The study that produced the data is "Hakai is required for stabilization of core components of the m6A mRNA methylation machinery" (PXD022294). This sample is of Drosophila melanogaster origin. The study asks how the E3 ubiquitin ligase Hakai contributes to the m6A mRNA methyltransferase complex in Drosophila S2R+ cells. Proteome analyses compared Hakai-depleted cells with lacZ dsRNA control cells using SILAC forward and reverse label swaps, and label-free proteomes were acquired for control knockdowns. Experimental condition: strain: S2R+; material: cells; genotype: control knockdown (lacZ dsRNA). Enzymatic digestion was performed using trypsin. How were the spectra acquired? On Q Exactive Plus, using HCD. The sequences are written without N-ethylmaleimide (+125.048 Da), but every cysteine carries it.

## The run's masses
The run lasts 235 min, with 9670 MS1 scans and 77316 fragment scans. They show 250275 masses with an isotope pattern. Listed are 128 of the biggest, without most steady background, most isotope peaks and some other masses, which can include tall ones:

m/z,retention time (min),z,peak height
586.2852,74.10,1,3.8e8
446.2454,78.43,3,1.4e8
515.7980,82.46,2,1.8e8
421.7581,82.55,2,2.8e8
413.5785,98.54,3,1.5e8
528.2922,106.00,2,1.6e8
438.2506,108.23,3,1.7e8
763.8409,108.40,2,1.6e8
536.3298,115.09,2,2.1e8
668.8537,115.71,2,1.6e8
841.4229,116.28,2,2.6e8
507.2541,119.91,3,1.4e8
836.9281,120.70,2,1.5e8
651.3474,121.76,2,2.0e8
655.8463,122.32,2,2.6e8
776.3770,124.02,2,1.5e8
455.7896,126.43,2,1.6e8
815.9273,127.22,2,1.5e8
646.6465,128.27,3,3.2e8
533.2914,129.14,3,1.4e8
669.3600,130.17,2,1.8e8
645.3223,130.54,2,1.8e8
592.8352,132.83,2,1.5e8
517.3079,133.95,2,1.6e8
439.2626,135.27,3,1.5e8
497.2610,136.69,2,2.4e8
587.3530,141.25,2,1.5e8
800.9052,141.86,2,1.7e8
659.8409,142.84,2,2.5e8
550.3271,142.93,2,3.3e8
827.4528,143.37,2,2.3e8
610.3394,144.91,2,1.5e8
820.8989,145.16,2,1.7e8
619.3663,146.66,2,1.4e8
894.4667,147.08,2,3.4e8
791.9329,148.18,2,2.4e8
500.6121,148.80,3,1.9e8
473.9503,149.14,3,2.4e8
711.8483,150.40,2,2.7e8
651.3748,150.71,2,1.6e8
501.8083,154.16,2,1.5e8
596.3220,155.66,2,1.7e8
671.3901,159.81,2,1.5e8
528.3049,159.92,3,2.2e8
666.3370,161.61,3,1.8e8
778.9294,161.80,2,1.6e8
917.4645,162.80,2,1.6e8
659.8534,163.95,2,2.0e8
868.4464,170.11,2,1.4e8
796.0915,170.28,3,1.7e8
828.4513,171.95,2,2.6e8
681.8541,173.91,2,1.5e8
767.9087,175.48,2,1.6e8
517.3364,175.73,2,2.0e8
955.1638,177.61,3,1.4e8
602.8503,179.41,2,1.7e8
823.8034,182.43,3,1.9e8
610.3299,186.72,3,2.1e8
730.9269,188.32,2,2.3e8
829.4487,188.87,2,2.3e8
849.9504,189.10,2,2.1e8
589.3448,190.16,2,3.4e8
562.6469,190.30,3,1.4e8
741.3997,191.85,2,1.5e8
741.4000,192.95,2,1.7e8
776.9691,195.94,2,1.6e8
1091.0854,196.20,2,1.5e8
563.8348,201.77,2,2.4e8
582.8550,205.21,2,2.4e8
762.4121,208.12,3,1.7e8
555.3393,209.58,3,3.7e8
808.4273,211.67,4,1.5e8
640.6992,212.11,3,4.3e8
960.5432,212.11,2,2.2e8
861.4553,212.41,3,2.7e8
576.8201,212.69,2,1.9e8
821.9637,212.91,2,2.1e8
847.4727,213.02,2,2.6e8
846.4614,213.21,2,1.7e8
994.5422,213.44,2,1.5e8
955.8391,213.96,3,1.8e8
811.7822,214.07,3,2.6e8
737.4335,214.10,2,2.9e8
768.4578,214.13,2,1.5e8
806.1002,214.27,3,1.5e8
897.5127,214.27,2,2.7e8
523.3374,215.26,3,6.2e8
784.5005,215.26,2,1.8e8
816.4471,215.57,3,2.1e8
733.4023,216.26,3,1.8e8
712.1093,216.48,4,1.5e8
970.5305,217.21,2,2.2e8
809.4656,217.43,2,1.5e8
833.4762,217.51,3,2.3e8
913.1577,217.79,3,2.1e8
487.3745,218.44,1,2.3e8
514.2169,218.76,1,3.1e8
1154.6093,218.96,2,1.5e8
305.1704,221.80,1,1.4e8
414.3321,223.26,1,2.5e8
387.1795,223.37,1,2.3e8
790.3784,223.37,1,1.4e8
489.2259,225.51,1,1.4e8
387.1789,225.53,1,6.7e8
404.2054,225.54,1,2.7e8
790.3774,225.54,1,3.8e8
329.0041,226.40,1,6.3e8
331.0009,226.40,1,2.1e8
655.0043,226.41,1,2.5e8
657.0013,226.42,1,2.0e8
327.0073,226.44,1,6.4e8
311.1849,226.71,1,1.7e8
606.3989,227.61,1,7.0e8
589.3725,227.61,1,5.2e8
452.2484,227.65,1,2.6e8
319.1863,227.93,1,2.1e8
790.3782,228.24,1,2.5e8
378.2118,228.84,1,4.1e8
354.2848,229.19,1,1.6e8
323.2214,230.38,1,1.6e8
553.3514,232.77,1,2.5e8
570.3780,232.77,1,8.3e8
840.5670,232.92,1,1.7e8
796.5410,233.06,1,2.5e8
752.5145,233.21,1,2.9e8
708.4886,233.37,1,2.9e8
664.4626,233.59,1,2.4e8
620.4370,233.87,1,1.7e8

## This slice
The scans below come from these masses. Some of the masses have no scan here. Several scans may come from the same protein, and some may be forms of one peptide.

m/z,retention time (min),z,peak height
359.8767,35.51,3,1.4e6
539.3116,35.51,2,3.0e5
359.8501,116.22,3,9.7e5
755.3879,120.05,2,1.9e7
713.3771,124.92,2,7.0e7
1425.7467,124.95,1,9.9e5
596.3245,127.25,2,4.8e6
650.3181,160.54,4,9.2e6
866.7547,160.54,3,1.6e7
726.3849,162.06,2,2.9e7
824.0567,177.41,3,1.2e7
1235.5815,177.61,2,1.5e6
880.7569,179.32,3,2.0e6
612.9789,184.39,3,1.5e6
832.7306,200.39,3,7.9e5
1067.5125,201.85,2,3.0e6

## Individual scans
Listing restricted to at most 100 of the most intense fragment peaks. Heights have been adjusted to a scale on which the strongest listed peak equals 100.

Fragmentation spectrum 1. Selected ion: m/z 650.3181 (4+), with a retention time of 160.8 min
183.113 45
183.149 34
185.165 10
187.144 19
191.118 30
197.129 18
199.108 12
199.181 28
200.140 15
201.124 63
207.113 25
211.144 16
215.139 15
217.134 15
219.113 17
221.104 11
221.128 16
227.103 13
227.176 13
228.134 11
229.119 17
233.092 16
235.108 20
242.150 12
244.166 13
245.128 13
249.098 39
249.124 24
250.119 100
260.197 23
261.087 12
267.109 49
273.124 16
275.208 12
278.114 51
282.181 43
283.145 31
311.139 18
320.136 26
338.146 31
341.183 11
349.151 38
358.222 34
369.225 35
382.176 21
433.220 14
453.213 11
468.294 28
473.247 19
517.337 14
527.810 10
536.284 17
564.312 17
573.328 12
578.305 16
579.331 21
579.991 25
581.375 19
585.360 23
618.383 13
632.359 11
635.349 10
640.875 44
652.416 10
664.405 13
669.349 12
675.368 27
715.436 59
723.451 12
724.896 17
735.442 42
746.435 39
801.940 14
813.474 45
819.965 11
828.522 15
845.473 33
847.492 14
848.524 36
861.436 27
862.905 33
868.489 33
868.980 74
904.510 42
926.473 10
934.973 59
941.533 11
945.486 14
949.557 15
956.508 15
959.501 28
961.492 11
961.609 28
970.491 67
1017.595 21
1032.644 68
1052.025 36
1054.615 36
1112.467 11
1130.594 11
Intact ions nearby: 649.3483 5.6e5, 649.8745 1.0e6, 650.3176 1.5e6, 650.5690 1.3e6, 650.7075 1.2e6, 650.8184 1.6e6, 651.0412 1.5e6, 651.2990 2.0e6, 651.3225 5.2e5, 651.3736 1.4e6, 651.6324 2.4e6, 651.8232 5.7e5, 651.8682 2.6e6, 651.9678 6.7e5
Fragment ions: y2 +KK at 275.21, y4 +IE at 517.34, y5 +T at 618.38, y6 +P at 715.44, y6++ at 358.22, y7 +L at 828.52, y9 +PE at 1054.62, y9++ at 527.81, y12++ +HQE at 724.90, y15++ +GTD at 861.44, y16++ +F at 934.97, y17++ +A at 970.49, y18++ +Y at 1052.03, b2 +NY at 278.11, b3 +A at 349.15, y17-H2O++ at 961.49, b2-NH3 at 261.09, a2 at 250.12, int(YAF) at 382.18, int(AFYA) at 453.21
Peptide call: NYAFYAFGTDHQEPELPTIEKK (confidence 99%)
Protein: TEP1-F (Tep4, M9PDR0)
Likely co-fragmented peptide: EHALLAFTLGVK (2+), giving b2 at 267.11, b3 at 338.15, b5 at 564.31, b6 at 635.35, y6 at 664.41, y7 at 735.44, y8 at 848.52, y9 at 961.61, y10 at 1032.64

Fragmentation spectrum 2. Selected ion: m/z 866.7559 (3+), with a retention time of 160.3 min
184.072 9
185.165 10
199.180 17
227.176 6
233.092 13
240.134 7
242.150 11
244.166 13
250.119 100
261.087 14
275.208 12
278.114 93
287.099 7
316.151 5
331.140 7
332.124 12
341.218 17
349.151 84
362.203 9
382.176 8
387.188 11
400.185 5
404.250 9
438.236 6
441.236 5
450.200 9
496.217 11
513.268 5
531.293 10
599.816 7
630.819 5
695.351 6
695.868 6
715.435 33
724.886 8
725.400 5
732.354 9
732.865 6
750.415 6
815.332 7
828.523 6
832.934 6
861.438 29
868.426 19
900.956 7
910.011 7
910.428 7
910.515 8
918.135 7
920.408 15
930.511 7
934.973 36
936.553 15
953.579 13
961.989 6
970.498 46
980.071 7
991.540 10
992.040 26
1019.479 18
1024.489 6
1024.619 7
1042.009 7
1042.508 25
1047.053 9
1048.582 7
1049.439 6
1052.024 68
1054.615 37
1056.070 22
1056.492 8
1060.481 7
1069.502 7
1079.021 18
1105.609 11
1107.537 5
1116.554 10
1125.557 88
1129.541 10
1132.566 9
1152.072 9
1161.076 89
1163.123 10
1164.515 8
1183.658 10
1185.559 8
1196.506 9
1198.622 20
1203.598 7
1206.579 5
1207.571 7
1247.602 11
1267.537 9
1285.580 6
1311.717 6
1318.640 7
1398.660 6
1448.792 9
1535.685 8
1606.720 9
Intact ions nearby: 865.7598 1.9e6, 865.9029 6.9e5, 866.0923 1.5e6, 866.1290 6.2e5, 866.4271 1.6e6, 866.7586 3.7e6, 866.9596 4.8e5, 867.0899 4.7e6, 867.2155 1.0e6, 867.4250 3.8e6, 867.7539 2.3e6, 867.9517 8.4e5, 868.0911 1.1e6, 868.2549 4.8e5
The same neutral mass as scan 1, in a different charge state. Shared peaks include that scan's y6, y7, y9, y12++, y15++, y16++, y17++ and y18++.
Fragment ions: y2 +KK at 275.21, y3 +E at 404.25, y6 +PTI at 715.44, y7 +L at 828.52, y9 +PE at 1054.62, y10 +E at 1183.66, y11 +Q at 1311.72, y12++ +H at 724.89, y14++ +TD at 832.93, y15++ +G at 861.44, y16++ +F at 934.97, y17++ +A at 970.50, y18++ +Y at 1052.02, y19++ +F at 1125.56, y20++ +A at 1161.08, b2 +NY at 278.11, b3 +A at 349.15, b4 +F at 496.22, y19-H2O++ at 1116.55, y20-H2O++ at 1152.07, b2-NH3 at 261.09, b3-H2O at 331.14, b3-NH3 at 332.12, a2 at 250.12, int(YAF) at 382.18, int(ELPT) at 441.24
Peptide call: NYAFYAFGTDHQEPELPTIEKK (confidence 99%)
Protein: TEP1-F (Tep4, M9PDR0)

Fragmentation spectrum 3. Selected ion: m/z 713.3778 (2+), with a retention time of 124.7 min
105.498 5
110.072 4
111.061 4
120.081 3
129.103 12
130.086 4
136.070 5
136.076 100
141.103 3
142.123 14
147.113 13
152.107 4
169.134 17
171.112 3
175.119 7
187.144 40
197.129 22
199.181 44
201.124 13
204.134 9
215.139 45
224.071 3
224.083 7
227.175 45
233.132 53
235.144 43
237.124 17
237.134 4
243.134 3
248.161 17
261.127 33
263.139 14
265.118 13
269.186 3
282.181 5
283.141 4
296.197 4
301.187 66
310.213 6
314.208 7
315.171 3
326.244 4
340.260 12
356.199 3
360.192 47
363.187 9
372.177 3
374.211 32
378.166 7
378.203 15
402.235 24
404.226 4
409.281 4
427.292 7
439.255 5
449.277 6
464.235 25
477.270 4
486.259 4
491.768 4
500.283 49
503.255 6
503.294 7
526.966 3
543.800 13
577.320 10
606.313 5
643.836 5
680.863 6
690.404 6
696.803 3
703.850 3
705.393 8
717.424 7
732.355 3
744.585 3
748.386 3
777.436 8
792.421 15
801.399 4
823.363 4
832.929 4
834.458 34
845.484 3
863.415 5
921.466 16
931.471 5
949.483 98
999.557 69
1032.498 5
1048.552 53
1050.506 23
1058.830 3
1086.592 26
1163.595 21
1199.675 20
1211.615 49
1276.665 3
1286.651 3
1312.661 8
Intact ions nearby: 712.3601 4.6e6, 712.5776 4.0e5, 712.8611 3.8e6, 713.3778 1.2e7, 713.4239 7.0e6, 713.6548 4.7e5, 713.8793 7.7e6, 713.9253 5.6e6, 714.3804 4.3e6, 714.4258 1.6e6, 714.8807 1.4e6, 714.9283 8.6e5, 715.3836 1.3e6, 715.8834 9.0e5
Fragment ions: y1 +K at 147.11, y2 +T at 248.16, y3 +D at 363.19, y4 +T at 464.24, y5 +I at 577.32, y6 +L at 690.40, y7 +S at 777.44, y8 +G at 834.46, y9 +D at 949.48, y10 +V at 1048.55, y11 +Y at 1211.62, y11++ at 606.31, y12 +T at 1312.66, b2 +IT at 215.14, b3 +Y at 378.20, b4 +V at 477.27, y1-H2O at 129.10, y1-NH3 at 130.09, y9-H2O at 931.47, b2-H2O at 197.13, b3-H2O at 360.19, a2 at 187.14, a4 at 449.28, int(SLI-H2O) at 296.20, int(SLI) at 314.21, int(YVD) at 378.17, immonium Y at 136.08
Peptide call: ITYVDGSLITDTK (confidence 99%)
Protein: TEP1-F (Tep4, M9PDR0)
Likely co-fragmented peptide: IILSPGQTIVTQR (2+), giving y1 at 175.12, b2 at 227.18, b3 at 340.26, y3 at 404.23, b4 at 427.29, y4 at 503.29, y6 at 717.42, y7 at 845.48, y9 at 999.56, y10 at 1086.59, y11 at 1199.68

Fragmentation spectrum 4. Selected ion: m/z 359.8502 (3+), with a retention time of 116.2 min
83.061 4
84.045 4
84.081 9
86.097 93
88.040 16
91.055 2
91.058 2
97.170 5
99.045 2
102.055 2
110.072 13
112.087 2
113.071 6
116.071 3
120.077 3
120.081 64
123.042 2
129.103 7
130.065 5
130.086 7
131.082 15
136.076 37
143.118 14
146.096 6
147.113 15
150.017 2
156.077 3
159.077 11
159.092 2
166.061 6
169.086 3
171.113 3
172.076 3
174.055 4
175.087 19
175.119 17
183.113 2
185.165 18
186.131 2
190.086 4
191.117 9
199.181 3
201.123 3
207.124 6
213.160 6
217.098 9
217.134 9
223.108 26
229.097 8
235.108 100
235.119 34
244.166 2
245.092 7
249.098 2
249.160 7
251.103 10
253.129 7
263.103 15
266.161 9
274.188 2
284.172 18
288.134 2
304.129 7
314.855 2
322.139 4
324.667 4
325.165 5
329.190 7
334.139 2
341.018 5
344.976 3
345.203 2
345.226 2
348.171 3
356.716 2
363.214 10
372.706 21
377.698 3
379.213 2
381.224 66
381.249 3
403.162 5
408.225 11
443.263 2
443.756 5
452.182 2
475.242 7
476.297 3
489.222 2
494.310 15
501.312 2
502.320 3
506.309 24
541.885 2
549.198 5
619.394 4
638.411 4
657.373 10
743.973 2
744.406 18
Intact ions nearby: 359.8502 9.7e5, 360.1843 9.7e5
Fragment ions: y1 +K at 147.11, y2 +H at 284.17, y3 +P at 381.22, y3++ at 191.12, y4 +L at 494.31, y5 +Y at 657.37, y5++ at 329.19, y6 +S at 744.41, y6++ at 372.71, y7++ +A at 408.23, b2 +DF at 263.10, b3 +A at 334.14, y1-H2O at 129.10, y1-NH3 at 130.09, y2-H2O at 266.16, y3-H2O at 363.21, y4-H2O at 476.30, b2-H2O at 245.09, b4-H2O at 403.16, a1 at 88.04, a2 at 235.11, int(AS-CO) at 131.08, int(AS) at 159.08, int(PH-CO) at 207.12, int(SY-CO) at 223.11, int(PH) at 235.12, int(SY) at 251.10, int(ASY-H2O) at 304.13, int(ASY) at 322.14, immonium K-NH3 at 84.08, immonium L/I at 86.10, immonium H at 110.07, immonium F at 120.08, immonium Y at 136.08
Peptide call: DFASYLPHK (confidence 99%)
Protein: TEP1-F (Tep4, M9PDR0)

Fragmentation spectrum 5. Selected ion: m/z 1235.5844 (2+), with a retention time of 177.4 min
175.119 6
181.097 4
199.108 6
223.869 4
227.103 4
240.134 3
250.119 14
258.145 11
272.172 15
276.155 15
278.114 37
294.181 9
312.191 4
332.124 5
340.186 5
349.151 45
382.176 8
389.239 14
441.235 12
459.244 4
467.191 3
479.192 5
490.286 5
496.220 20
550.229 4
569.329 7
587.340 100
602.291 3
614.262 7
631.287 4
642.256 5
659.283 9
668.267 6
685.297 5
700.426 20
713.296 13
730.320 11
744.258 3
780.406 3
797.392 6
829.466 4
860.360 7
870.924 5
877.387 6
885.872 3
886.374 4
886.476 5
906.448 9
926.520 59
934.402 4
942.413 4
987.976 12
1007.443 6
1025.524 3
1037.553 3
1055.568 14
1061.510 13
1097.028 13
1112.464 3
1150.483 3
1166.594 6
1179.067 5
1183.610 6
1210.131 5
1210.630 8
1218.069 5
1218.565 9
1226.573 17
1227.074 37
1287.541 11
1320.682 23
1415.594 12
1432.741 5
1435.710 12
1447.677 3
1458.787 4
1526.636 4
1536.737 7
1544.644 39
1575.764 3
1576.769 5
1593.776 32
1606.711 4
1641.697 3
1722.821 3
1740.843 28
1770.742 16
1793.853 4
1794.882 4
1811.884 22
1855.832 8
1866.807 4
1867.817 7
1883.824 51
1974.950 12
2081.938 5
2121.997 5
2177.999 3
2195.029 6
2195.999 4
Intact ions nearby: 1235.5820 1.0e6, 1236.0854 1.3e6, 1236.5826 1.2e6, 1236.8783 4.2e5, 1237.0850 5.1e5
Against scan 1, the neutral mass is about 128.09 Da lighter. Recurring here: that scan's b2 and b3. Shifted by that mass: that scan's y4 to 389.24 (y3 here), y5 to 490.29 (y4 here), y6 to 587.34 (y5 here), y7 to 700.43 (y6 here), y9 to 926.52 (y8 here).
Fragment ions: y2 +EK at 276.16, y3 +I at 389.24, y4 +T at 490.29, y5 +P at 587.34, y6 +L at 700.43, y7 +E at 829.47, y8 +P at 926.52, y9 +E at 1055.57, y10 +Q at 1183.61, y11 +H at 1320.68, y12 +D at 1435.71, y14 +GT at 1593.78, y14++ at 797.39, y15 +F at 1740.84, y15++ at 870.92, y16 +A at 1811.88, y16++ at 906.45, y17 +Y at 1974.95, y17++ at 987.98, y18 +F at 2122.00, y18++ at 1061.51, y19++ +A at 1097.03, b2 +NY at 278.11, b3 +A at 349.15, b4 +F at 496.22, b5 +Y at 659.28, b6 +A at 730.32, b7 +F at 877.39, b8 +G at 934.40, b10 +TD at 1150.48, b11 +H at 1287.54, b12 +Q at 1415.59, b13 +E at 1544.64, b14 +P at 1641.70, b15 +E at 1770.74, b15++ at 885.87, b16 +L at 1883.82, b16++ at 942.41, b18 +PT at 2081.94, y2-H2O at 258.15, y5-H2O at 569.33, y9-H2O at 1037.55, y10-NH3 at 1166.59, y14-H2O at 1575.76, y15-H2O at 1722.82, b3-NH3 at 332.12, b4-NH3 at 479.19, b5-NH3 at 642.26, b6-NH3 at 713.30, b7-NH3 at 860.36, b13-H2O at 1526.64, b16-NH3 at 1866.81, b19-NH3 at 2178.00, a2 at 250.12, a5 at 631.29, a16 at 1855.83, prec-H2O++ at 1226.57, prec-NH3++ at 1227.07, int(PT-H2O) at 181.10, int(PT) at 199.11, int(EP) at 227.10, int(LPT-H2O) at 294.18, int(LPT) at 312.19, int(PEL) at 340.19, int(YAF) at 382.18, int(ELPT) at 441.24, b15++ iso1 at 886.37, y14-H2O iso1 at 1576.77, b16-NH3 iso1 at 1867.82
Peptide call: NYAFYAFGTDHQEPELPTIEK (confidence 99%)
Protein: TEP1-F (Tep4, M9PDR0)

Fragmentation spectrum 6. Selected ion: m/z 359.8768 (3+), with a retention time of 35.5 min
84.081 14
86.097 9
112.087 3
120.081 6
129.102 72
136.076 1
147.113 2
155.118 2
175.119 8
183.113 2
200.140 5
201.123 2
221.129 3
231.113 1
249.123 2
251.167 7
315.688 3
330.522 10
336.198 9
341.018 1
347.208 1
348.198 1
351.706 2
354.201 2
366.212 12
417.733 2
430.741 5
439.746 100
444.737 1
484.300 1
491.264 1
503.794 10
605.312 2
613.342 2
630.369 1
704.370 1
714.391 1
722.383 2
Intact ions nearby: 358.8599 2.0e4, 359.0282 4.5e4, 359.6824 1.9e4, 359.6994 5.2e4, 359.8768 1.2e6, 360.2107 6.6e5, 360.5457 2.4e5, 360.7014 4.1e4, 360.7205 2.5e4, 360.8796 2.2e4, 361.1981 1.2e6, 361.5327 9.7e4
Fragment ions: y1 +R at 175.12, y4++ +GIR at 251.17, y5 +E at 630.37, y5++ at 315.69, y6++ +T at 366.21, y7++ +F at 439.75, y8++ +K at 503.79, y8+++ at 336.20, b2 +AK at 200.14, b3 +F at 347.21, y4-NH3 at 484.30, y5-NH3 at 613.34, y6-NH3 at 714.39, y7-H2O++ at 430.74, b2-NH3 at 183.11, prec-NH3+++ at 354.20, int(FT-CO) at 221.13, int(FT-H2O) at 231.11, int(FT) at 249.12, immonium K-NH3 at 84.08, immonium L/I at 86.10, immonium R-NH3 at 112.09, immonium F at 120.08
Peptide call: AKFTEGIRR (confidence 99%)
Protein: TEP1-F (Tep4, M9PDR0)

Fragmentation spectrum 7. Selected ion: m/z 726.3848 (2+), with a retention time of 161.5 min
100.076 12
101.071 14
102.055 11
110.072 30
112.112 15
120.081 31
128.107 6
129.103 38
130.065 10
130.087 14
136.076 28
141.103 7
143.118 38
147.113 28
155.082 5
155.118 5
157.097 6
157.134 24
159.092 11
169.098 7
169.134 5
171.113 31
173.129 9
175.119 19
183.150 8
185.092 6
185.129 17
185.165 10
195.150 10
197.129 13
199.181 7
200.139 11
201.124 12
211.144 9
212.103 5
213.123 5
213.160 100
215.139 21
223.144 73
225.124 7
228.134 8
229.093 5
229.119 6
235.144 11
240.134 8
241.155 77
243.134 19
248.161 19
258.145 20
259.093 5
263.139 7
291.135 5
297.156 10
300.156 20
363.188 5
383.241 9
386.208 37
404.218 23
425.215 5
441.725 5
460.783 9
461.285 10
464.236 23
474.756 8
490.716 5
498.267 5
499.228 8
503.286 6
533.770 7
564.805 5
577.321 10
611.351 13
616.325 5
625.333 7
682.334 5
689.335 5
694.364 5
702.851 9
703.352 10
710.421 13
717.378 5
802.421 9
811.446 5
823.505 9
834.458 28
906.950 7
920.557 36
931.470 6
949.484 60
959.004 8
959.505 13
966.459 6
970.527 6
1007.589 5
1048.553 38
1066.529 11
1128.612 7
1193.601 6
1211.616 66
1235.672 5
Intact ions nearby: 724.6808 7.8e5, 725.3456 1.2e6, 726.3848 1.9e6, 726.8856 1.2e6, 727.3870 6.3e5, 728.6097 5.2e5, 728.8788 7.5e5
Compared with scan 3, the neutral mass is about 26.01 Da heavier. The peaks in common include scan 3's y2, y3, y4, y5, y8, y9, y10 and y11. Shifted by that mass: that scan's b2 to 241.16, b3 to 404.22, b4 to 503.29.
Fragment ions: y1 +K at 147.11, y2 +T at 248.16, y3 +D at 363.19, y4 +T at 464.24, y5 +I at 577.32, y8 +GSL at 834.46, y9 +D at 949.48, y10 +V at 1048.55, y11 +Y at 1211.62, b2 +(+26.02)-IT at 241.16, b3 +Y at 404.22, b4 +V at 503.29, y1-H2O at 129.10, y1-NH3 at 130.09, y9-H2O at 931.47, y11-H2O at 1193.60, b2-H2O at 223.14, b3-H2O at 386.21, b9-H2O at 970.53, a1 at 112.11, a2 at 213.16, prec-H2O++ at 717.38, int(SL-CO) at 173.13, int(IT-H2O) at 197.13, int(SL) at 201.12, int(IT) at 215.14, int(YV-CO) at 235.14, int(GSL-H2O) at 240.13, int(GSL) at 258.15, int(YV) at 263.14, immonium Y at 136.08
Peptide call: (+26.02)-ITYVDGSLITDTK (confidence 85%); or anything else (confidence 15%)
Protein: TEP1-F (Tep4, M9PDR0)

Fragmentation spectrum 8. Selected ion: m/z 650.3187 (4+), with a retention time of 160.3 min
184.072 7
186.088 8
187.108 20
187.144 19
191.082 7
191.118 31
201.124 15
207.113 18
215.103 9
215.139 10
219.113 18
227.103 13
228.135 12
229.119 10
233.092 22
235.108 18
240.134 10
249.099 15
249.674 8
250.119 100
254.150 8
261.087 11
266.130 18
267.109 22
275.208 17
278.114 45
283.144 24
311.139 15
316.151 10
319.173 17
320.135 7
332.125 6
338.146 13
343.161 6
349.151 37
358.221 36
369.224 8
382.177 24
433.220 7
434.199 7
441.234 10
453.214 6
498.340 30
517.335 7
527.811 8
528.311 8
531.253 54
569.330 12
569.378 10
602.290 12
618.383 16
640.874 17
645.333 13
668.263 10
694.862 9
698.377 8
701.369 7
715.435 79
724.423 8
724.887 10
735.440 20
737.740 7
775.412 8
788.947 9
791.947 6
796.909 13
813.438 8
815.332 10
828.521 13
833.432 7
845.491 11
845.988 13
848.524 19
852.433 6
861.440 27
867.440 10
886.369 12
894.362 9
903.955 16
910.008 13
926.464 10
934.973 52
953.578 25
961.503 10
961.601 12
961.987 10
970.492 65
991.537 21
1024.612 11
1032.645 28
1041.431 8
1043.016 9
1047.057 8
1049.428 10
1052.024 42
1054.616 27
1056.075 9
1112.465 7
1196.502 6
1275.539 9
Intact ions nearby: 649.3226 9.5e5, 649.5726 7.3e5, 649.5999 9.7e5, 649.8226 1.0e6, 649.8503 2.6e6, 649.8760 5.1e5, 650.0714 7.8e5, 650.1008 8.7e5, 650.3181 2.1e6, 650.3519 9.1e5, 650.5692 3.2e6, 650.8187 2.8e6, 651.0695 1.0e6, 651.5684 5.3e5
Same neutral mass as scan 2, at another charge and at about the same time. Recurring here: that scan's y6, y7, y9, y12++, y15++, y16++, y17++ and y18++.
Fragment ions: y2 +KK at 275.21, y4 +IE at 517.34, y5 +T at 618.38, y6 +P at 715.44, y6++ at 358.22, y7 +L at 828.52, y9 +PE at 1054.62, y9++ at 527.81, y12++ +HQE at 724.89, y15++ +GTD at 861.44, y16++ +F at 934.97, y17++ +A at 970.49, y18++ +Y at 1052.02, b2 +NY at 278.11, b3 +A at 349.15, y15-H2O++ at 852.43, y16-NH3++ at 926.46, y17-NH3++ at 961.99, y18-H2O++ at 1043.02, b2-NH3 at 261.09, b3-NH3 at 332.13, a2 at 250.12, int(YAF) at 382.18, int(ELPT) at 441.23, int(AFYA) at 453.21, int(PTIEK) at 569.33, y9++ iso1 at 528.31
Peptide call: NYAFYAFGTDHQEPELPTIEKK (confidence 99%)
Protein: TEP1-F (Tep4, M9PDR0)

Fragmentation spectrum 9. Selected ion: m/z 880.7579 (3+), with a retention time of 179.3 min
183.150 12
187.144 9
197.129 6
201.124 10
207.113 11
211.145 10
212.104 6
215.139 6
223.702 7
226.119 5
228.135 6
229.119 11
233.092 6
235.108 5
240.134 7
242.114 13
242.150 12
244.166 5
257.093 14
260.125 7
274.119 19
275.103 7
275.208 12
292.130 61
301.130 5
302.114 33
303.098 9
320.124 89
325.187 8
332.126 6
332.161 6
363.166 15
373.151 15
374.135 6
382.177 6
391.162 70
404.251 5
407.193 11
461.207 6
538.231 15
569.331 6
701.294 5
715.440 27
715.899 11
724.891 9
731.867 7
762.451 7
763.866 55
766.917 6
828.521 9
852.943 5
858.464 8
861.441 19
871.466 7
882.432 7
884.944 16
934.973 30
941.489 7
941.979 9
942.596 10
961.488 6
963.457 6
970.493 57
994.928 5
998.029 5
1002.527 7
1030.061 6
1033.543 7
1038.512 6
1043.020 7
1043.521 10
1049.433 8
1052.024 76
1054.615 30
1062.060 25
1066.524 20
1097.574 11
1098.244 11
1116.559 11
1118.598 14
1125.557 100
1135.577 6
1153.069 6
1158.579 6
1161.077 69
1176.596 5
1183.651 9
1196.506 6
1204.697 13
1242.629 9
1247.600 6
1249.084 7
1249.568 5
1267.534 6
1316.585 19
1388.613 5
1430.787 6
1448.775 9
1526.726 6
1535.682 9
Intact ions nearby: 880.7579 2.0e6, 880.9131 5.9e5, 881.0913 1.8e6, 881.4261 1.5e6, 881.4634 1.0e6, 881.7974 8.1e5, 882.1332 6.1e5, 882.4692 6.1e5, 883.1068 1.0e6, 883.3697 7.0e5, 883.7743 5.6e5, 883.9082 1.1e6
Fragment ions: y2 +KK at 275.21, y3 +E at 404.25, y6 +PTI at 715.44, y7 +L at 828.52, y9 +PE at 1054.62, y10 +E at 1183.65, y12 +HQ at 1448.78, y12++ at 724.89, y15++ +GTD at 861.44, y16++ +F at 934.97, y17++ +A at 970.49, y18++ +Y at 1052.02, y19++ +F at 1125.56, y20++ +A at 1161.08, b2 +(+42.01)-NY at 320.12, b3 +A at 391.16, b4 +F at 538.23, b5 +Y at 701.29, y17-H2O++ at 961.49, y18-H2O++ at 1043.02, y18-NH3++ at 1043.52, y19-H2O++ at 1116.56, b2-H2O at 302.11, b2-NH3 at 303.10, b3-H2O at 373.15, b3-NH3 at 374.14, a2 at 292.13, a3 at 363.17, int(LP-CO) at 183.15, int(TI-CO) at 187.14, int(TI-H2O) at 197.13, int(YA-CO) at 207.11, int(LP) at 211.15, int(TI) at 215.14, int(YA) at 235.11, int(YAF) at 382.18, int(PTIEK) at 569.33
Peptide call: (+42.01)-NYAFYAFGTDHQEPELPTIEKK (confidence 40%); or anything else (confidence 60%)
Protein: TEP1-F (Tep4, M9PDR0), if the peptide is right

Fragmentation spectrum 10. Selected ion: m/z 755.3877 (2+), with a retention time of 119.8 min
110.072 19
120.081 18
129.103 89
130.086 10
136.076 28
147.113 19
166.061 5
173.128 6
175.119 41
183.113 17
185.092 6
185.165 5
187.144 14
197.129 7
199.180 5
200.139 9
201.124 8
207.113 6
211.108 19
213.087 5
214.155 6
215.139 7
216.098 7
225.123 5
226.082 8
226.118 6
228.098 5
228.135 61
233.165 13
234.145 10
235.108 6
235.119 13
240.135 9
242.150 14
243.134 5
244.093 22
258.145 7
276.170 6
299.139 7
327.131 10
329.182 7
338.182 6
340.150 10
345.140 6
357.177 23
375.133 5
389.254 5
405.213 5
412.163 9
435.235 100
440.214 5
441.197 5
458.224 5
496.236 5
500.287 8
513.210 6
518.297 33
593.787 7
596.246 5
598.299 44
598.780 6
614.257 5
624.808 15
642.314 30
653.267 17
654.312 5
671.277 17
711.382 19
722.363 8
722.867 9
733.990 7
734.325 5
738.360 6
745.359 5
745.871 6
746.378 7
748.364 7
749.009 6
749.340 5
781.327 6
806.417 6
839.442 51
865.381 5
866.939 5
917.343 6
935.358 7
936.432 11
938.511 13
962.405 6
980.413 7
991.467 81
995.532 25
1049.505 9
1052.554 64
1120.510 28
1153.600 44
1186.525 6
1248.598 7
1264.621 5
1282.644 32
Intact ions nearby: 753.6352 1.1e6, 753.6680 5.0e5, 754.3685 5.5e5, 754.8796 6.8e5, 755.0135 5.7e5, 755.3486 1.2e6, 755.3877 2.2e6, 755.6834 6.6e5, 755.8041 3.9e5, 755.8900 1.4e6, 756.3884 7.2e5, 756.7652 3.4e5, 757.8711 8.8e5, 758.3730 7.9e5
Fragment ions: y1 +R at 175.12, y2 +Y at 338.18, y3 +P at 435.24, y4 +Y at 598.30, y5 +L at 711.38, y6 +Q at 839.44, y7 +V at 938.51, y8 +G at 995.53, y9 +G at 1052.55, y10 +T at 1153.60, y11 +E at 1282.64, b2 +LN at 228.14, b3 +E at 357.18, b4 +T at 458.22, b2-NH3 at 211.11, b3-NH3 at 340.15, b4-H2O at 440.21, b4-NH3 at 441.20, b7-NH3 at 654.31, a2 at 200.14, a3 at 329.18, prec-H2O++ at 746.38, int(QL-CO) at 214.16, int(TGG) at 216.10, int(NE-H2O) at 226.08, int(QL) at 242.15, int(NE) at 244.09, int(NET-H2O) at 327.13, int(NET) at 345.14, int(QLY) at 405.21, immonium Y at 136.08
Peptide call: LNETGGVQLYPYR (confidence 99%)
Protein: TEP1-F (Tep4, M9PDR0)

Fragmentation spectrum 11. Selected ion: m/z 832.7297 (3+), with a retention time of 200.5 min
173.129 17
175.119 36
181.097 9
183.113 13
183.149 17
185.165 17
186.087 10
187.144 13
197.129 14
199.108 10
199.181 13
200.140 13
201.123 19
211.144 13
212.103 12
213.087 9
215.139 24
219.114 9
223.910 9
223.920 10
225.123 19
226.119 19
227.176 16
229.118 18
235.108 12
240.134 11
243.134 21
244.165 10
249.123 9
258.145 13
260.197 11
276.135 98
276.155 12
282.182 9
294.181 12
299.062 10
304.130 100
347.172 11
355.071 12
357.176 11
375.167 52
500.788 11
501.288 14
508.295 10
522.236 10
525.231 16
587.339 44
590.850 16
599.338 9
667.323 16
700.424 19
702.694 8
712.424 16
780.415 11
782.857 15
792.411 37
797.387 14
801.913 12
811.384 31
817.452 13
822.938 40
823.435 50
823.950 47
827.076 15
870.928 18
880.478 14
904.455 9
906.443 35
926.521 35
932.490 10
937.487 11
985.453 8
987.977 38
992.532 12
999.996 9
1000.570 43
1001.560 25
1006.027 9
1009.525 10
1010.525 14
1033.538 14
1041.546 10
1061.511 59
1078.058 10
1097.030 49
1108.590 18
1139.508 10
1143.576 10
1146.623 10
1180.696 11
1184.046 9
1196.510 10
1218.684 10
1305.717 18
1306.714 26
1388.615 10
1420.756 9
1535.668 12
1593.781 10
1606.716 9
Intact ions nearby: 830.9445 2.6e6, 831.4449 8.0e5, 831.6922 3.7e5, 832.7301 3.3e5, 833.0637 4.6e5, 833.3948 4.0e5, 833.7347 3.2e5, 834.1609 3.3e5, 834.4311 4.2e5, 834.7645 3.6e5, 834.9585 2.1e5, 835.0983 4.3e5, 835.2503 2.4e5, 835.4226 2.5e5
Against scan 5, the neutral mass is about 26.01 Da heavier. Shared peaks include scan 5's y8, y14, y14++, y15++, y16++, y17++, y18++ and y19++. Shifted by that mass: that scan's b2 to 304.13, b3 to 375.17, b4 to 522.24.
Fragment ions: y2 +EK at 276.16, y5 +PTI at 587.34, y6 +L at 700.42, y8 +PE at 926.52, y14 at 1593.78, y14++ at 797.39, y15++ +F at 870.93, y16++ +A at 906.44, y17++ +Y at 987.98, y18++ +F at 1061.51, y19++ +A at 1097.03, b2 +(+26.02)-NY at 304.13, b3 +A at 375.17, b4 +F at 522.24, y2-H2O at 258.15, a2 at 276.14, a3 at 347.17
Peptide call: (+26.02)-NYAFYAFGTDHQEPELPTIEK (confidence 80%); or anything else (confidence 20%)
Protein: TEP1-F (Tep4, M9PDR0), if the peptide is right

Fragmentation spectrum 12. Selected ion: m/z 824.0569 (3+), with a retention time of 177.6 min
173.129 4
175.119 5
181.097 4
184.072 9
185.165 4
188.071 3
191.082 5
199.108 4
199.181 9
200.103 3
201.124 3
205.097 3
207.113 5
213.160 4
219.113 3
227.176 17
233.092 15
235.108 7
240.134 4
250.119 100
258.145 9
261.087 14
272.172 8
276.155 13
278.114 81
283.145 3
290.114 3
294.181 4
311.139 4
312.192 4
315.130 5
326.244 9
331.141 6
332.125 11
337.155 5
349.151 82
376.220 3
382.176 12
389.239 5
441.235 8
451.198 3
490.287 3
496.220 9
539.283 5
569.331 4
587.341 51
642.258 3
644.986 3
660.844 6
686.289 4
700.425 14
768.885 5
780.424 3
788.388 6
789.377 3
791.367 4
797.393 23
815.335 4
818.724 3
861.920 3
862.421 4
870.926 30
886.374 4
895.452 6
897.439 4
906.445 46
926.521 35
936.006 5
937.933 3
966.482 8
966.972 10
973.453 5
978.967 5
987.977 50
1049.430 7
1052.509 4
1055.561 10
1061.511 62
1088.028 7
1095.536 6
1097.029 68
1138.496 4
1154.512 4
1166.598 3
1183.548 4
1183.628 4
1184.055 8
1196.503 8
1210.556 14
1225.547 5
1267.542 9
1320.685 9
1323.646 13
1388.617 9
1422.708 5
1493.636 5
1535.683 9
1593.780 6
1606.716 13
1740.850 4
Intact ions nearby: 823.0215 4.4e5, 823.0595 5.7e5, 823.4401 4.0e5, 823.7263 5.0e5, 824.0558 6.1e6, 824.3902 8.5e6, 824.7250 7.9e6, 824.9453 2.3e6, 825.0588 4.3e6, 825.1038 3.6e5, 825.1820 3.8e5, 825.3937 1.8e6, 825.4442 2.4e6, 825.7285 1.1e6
The same neutral mass as scan 5, in a different charge state and at about the same time. The peaks in common include scan 5's y14, y14++, y15, y15++, y16++, y17++, y18++ and y19++.
Fragment ions: y2 +EK at 276.16, y3 +I at 389.24, y4 +T at 490.29, y5 +P at 587.34, y6 +L at 700.43, y8 +PE at 926.52, y9 +E at 1055.56, y10 +Q at 1183.63, y11 +H at 1320.69, y11++ at 660.84, y13++ +TD at 768.89, y14 +G at 1593.78, y14++ at 797.39, y15 +F at 1740.85, y15++ at 870.93, y16++ +A at 906.45, y17++ +Y at 987.98, y18++ +F at 1061.51, y19++ +A at 1097.03, b2 +NY at 278.11, b3 +A at 349.15, b4 +F at 496.22, y2-H2O at 258.15, y5-H2O at 569.33, y10-NH3 at 1166.60, y14-H2O++ at 788.39, y15-H2O++ at 861.92, y15-NH3++ at 862.42, y16-H2O++ at 897.44, y17-H2O++ at 978.97, y18-H2O++ at 1052.51, y19-H2O++ at 1088.03, b2-NH3 at 261.09, b3-H2O at 331.14, b3-NH3 at 332.13, b5-NH3 at 642.26, a2 at 250.12, int(PT-H2O) at 181.10, int(PT) at 199.11, int(FG) at 205.10, int(YA-CO) at 207.11, int(AF) at 219.11, int(YA) at 235.11, int(FY-CO) at 283.15, int(LPT-H2O) at 294.18, int(FY) at 311.14, int(LPT) at 312.19, int(YAF) at 382.18, int(ELPT) at 441.24
Peptide call: NYAFYAFGTDHQEPELPTIEK (confidence 99%)
Protein: TEP1-F (Tep4, M9PDR0)

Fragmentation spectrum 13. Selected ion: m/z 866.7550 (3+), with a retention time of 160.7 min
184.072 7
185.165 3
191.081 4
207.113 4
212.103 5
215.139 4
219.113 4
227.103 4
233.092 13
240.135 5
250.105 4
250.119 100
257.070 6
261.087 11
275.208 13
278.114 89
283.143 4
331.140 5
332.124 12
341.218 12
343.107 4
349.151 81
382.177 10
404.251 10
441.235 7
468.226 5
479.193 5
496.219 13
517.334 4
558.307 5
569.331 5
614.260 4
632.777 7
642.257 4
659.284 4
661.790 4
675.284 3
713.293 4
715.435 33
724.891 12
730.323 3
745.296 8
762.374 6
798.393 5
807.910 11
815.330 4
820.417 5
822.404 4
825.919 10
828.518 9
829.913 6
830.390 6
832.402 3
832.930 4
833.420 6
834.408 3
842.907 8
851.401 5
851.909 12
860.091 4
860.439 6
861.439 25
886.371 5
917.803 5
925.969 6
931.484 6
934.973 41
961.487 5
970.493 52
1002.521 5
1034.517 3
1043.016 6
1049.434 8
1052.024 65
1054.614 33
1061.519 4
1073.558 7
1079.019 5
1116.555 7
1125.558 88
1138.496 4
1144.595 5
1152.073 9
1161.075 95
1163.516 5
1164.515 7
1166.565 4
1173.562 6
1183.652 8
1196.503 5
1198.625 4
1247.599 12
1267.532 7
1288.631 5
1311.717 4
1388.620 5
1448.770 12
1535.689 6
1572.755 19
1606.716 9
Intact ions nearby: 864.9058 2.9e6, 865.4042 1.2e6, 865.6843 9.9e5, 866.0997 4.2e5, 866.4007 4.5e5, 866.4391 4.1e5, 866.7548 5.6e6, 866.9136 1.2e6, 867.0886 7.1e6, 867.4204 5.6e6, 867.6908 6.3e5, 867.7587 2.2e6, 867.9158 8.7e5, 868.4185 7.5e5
The same neutral mass as scan 1, in a different charge state and at about the same time. Shared peaks include scan 1's y6, y7, y9, y12++, y15++, y16++, y17++ and y18++.
Fragment ions: y2 +KK at 275.21, y3 +E at 404.25, y4 +I at 517.33, y6 +PT at 715.44, y7 +L at 828.52, y9 +PE at 1054.61, y10 +E at 1183.65, y11 +Q at 1311.72, y12 +H at 1448.77, y12++ at 724.89, y14++ +TD at 832.93, y15++ +G at 861.44, y16++ +F at 934.97, y17++ +A at 970.49, y18++ +Y at 1052.02, y19++ +F at 1125.56, y20++ +A at 1161.08, b2 +NY at 278.11, b3 +A at 349.15, b4 +F at 496.22, b5 +Y at 659.28, b6 +A at 730.32, y16-H2O++ at 925.97, y17-H2O++ at 961.49, y18-H2O++ at 1043.02, y19-H2O++ at 1116.56, y20-H2O++ at 1152.07, b2-NH3 at 261.09, b3-H2O at 331.14, b3-NH3 at 332.12, b4-NH3 at 479.19, b5-NH3 at 642.26, b6-NH3 at 713.29, a2 at 250.12, a4 at 468.23, int(TI) at 215.14, int(AF) at 219.11, int(EP) at 227.10, int(YAF) at 382.18, int(ELPT) at 441.24, int(PTIEK) at 569.33
Peptide call: NYAFYAFGTDHQEPELPTIEKK (confidence 99%)
Protein: TEP1-F (Tep4, M9PDR0)

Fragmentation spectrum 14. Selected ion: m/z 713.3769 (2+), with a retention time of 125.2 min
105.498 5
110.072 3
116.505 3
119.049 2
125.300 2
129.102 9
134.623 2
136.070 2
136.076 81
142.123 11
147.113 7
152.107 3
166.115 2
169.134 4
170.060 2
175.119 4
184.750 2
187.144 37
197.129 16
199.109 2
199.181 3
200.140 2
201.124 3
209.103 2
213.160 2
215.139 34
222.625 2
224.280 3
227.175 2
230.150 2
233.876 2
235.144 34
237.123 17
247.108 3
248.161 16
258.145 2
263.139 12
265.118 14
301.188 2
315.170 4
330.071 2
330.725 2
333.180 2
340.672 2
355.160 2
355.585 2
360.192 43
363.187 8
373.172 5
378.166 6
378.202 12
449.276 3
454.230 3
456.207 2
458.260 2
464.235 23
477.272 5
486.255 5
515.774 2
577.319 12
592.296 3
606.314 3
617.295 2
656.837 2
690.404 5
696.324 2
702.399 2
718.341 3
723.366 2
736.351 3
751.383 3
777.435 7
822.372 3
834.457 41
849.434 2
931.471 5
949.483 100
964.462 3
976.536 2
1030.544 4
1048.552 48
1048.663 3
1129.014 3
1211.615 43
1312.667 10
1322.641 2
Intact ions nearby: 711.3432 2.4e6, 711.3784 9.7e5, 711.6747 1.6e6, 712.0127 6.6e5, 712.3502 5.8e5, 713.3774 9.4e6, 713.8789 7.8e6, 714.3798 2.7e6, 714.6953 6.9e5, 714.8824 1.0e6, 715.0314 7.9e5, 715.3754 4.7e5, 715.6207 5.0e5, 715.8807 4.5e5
Same precursor as scan 3 and at about the same time. Shared peaks include scan 3's y6, y7, y8, y9, y10, y11, y11++ and y12.
Fragment ions: y1 +K at 147.11, y2 +T at 248.16, y3 +D at 363.19, y4 +T at 464.24, y5 +I at 577.32, y6 +L at 690.40, y7 +S at 777.44, y8 +G at 834.46, y9 +D at 949.48, y10 +V at 1048.55, y11 +Y at 1211.62, y11++ at 606.31, y12 +T at 1312.67, y12++ at 656.84, b2 +IT at 215.14, b3 +Y at 378.20, b4 +V at 477.27, b5 +D at 592.30, b7 +GS at 736.35, b8 +L at 849.43, y1-H2O at 129.10, y2-H2O at 230.15, y9-H2O at 931.47, y10-H2O at 1030.54, y10-H2O++ at 515.77, b2-H2O at 197.13, b3-H2O at 360.19, b7-H2O at 718.34, a2 at 187.14, a4 at 449.28, int(LI-CO) at 199.18, int(SL) at 201.12, int(LI) at 227.18, int(YV-CO) at 235.14, int(TY-CO) at 237.12, int(TY-H2O) at 247.11, int(GSL) at 258.15, int(YV) at 263.14, int(TY) at 265.12, int(DGSL) at 373.17, int(YVD) at 378.17, immonium Y at 136.08
Peptide call: ITYVDGSLITDTK (confidence 99%)
Protein: TEP1-F (Tep4, M9PDR0)

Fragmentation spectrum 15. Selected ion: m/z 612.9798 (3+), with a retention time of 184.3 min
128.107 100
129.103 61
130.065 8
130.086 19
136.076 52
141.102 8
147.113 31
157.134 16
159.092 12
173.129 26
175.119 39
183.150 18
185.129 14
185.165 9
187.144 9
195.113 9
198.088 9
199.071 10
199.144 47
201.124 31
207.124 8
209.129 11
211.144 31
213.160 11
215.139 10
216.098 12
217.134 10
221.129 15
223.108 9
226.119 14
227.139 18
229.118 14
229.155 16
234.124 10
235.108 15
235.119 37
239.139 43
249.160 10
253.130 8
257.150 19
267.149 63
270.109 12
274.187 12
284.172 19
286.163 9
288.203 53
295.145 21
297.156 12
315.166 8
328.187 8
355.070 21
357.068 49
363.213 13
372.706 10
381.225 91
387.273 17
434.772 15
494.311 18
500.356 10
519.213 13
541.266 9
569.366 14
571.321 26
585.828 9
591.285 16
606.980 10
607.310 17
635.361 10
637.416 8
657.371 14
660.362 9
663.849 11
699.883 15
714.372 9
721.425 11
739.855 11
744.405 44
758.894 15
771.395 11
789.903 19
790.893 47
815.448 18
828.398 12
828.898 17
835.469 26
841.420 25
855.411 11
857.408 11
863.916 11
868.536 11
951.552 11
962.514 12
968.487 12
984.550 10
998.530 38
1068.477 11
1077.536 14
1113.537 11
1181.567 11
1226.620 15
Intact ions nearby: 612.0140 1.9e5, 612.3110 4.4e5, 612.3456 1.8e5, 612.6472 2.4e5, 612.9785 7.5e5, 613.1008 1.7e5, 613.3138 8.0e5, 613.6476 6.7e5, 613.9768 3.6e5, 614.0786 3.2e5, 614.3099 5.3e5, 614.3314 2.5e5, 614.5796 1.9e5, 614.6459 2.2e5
Compared with scan 4, this peptide measures about 759.39 Da heavier. The peaks in common include that scan's y1, y2, y3, y4, y5, y6 and y6++.
Fragment ions: y1 +K at 147.11, y2 +H at 284.17, y3 +P at 381.23, y4 +L at 494.31, y5 +Y at 657.37, y6 +S at 744.41, y6++ at 372.71, y7 +A at 815.45, y8 +F at 962.51, y9 +D at 1077.54, y13++ at 790.89, y14++ +T at 841.42, b2 +(+42.01)-LT at 257.15, b4 +M(+15.99)D at 519.21, y1-H2O at 129.10, y1-NH3 at 130.09, y3-H2O at 363.21, y13-CH4SO++ at 758.89, b2-H2O at 239.14, b7-H2O at 857.41, a1 at 128.11, a2 at 229.16, prec-H2O+++ at 606.98, immonium Y at 136.08, prec-H2O+++ iso1 at 607.31
Peptide call: (+42.01)-LTM(+15.99)DLKDFASYLPHK (confidence 90%)
Protein: TEP1-F (Tep4, M9PDR0)

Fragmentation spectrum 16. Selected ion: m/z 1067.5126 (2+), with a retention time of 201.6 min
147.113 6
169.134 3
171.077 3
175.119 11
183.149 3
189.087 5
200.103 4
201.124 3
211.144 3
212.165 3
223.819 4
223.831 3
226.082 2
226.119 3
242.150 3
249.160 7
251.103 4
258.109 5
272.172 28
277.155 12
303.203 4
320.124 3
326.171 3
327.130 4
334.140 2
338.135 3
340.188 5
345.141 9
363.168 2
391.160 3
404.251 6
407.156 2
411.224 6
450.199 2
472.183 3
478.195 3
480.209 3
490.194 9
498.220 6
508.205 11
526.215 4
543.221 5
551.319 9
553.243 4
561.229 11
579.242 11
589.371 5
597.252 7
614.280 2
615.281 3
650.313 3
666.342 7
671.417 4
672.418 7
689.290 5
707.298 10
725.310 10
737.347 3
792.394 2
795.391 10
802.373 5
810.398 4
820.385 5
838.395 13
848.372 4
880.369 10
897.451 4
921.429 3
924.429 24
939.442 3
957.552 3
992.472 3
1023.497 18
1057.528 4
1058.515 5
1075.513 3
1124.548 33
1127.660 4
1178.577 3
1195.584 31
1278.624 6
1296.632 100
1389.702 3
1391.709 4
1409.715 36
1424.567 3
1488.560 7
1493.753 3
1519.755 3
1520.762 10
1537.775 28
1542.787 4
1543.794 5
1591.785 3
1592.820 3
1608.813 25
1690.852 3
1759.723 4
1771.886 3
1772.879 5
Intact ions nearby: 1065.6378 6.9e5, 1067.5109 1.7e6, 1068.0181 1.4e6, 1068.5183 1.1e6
Fragment ions: y1 +K at 147.11, y3 +GV at 303.20, y4 +T at 404.25, y5 +F at 551.32, y6 +D at 666.34, y7 +E at 795.39, y8 +E at 924.43, y9 +V at 1023.50, y10 +T at 1124.55, y11 +A at 1195.58, y12 +T at 1296.63, y13 +I at 1409.72, y14 +Q at 1537.78, y15 +A at 1608.81, y16 +Y at 1771.89, b2 +TS at 189.09, b5 +SSY at 526.22, b6 +A at 597.25, b7 +Q at 725.31, b8 +I at 838.40, b9 +T at 939.44, y12-H2O at 1278.62, y13-H2O at 1391.71, y14-H2O at 1519.76, y14-NH3 at 1520.76, y15-NH3 at 1591.79, b2-H2O at 171.08, b3-H2O at 258.11, b4-H2O at 345.14, b5-H2O at 508.21, b6-H2O at 579.24, b7-H2O at 707.30, b8-H2O at 820.39, b9-H2O at 921.43, b10-H2O at 992.47, a5 at 498.22, a8 at 810.40, prec-H2O++ at 1058.52, int(AQ) at 200.10, int(TV) at 201.12, int(QI) at 242.15, int(SY) at 251.10, int(SSY-H2O) at 320.12, int(SSY) at 338.14, int(YAQ) at 363.17, int(SYAQ) at 450.20, y16 iso1 at 1772.88
Peptide call: TSSSYAQITATVEEDFTGVK (confidence 99%)
Protein: TEP1-F (Tep4, M9PDR0)

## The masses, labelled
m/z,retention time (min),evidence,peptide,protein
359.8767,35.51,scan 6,AKFTEGIRR,Tep4
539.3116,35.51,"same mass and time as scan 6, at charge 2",AKFTEGIRR,Tep4
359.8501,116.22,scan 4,DFASYLPHK,Tep4
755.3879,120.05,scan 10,LNETGGVQLYPYR,Tep4
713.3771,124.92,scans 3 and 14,ITYVDGSLITDTK,Tep4
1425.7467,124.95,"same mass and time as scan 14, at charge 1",ITYVDGSLITDTK,Tep4
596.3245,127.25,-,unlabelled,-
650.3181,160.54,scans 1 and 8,NYAFYAFGTDHQEPELPTIEKK,Tep4
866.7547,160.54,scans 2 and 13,NYAFYAFGTDHQEPELPTIEKK,Tep4
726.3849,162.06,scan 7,(+26.02)-ITYVDGSLITDTK,Tep4
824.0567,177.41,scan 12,NYAFYAFGTDHQEPELPTIEK,Tep4
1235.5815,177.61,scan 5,NYAFYAFGTDHQEPELPTIEK,Tep4
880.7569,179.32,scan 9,(+42.01)-NYAFYAFGTDHQEPELPTIEKK (only a guess),"Tep4, if the peptide is right"
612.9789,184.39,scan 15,(+42.01)-LTM(+15.99)DLKDFASYLPHK,Tep4
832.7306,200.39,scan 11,(+26.02)-NYAFYAFGTDHQEPELPTIEK (uncertain),"Tep4, if the peptide is right"
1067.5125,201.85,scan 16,TSSSYAQITATVEEDFTGVK,Tep4

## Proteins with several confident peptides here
- Scans 1, 2, 3, 4, 5, 6, 7, 8, 10, 12, 13, 14, 15 and 16: 8 peptides of TEP1-F (Tep4, M9PDR0). These scans cover residues 325-372, 398-410 and 415-445 of its 1498 residues. Scans 9 and 11 may belong here too.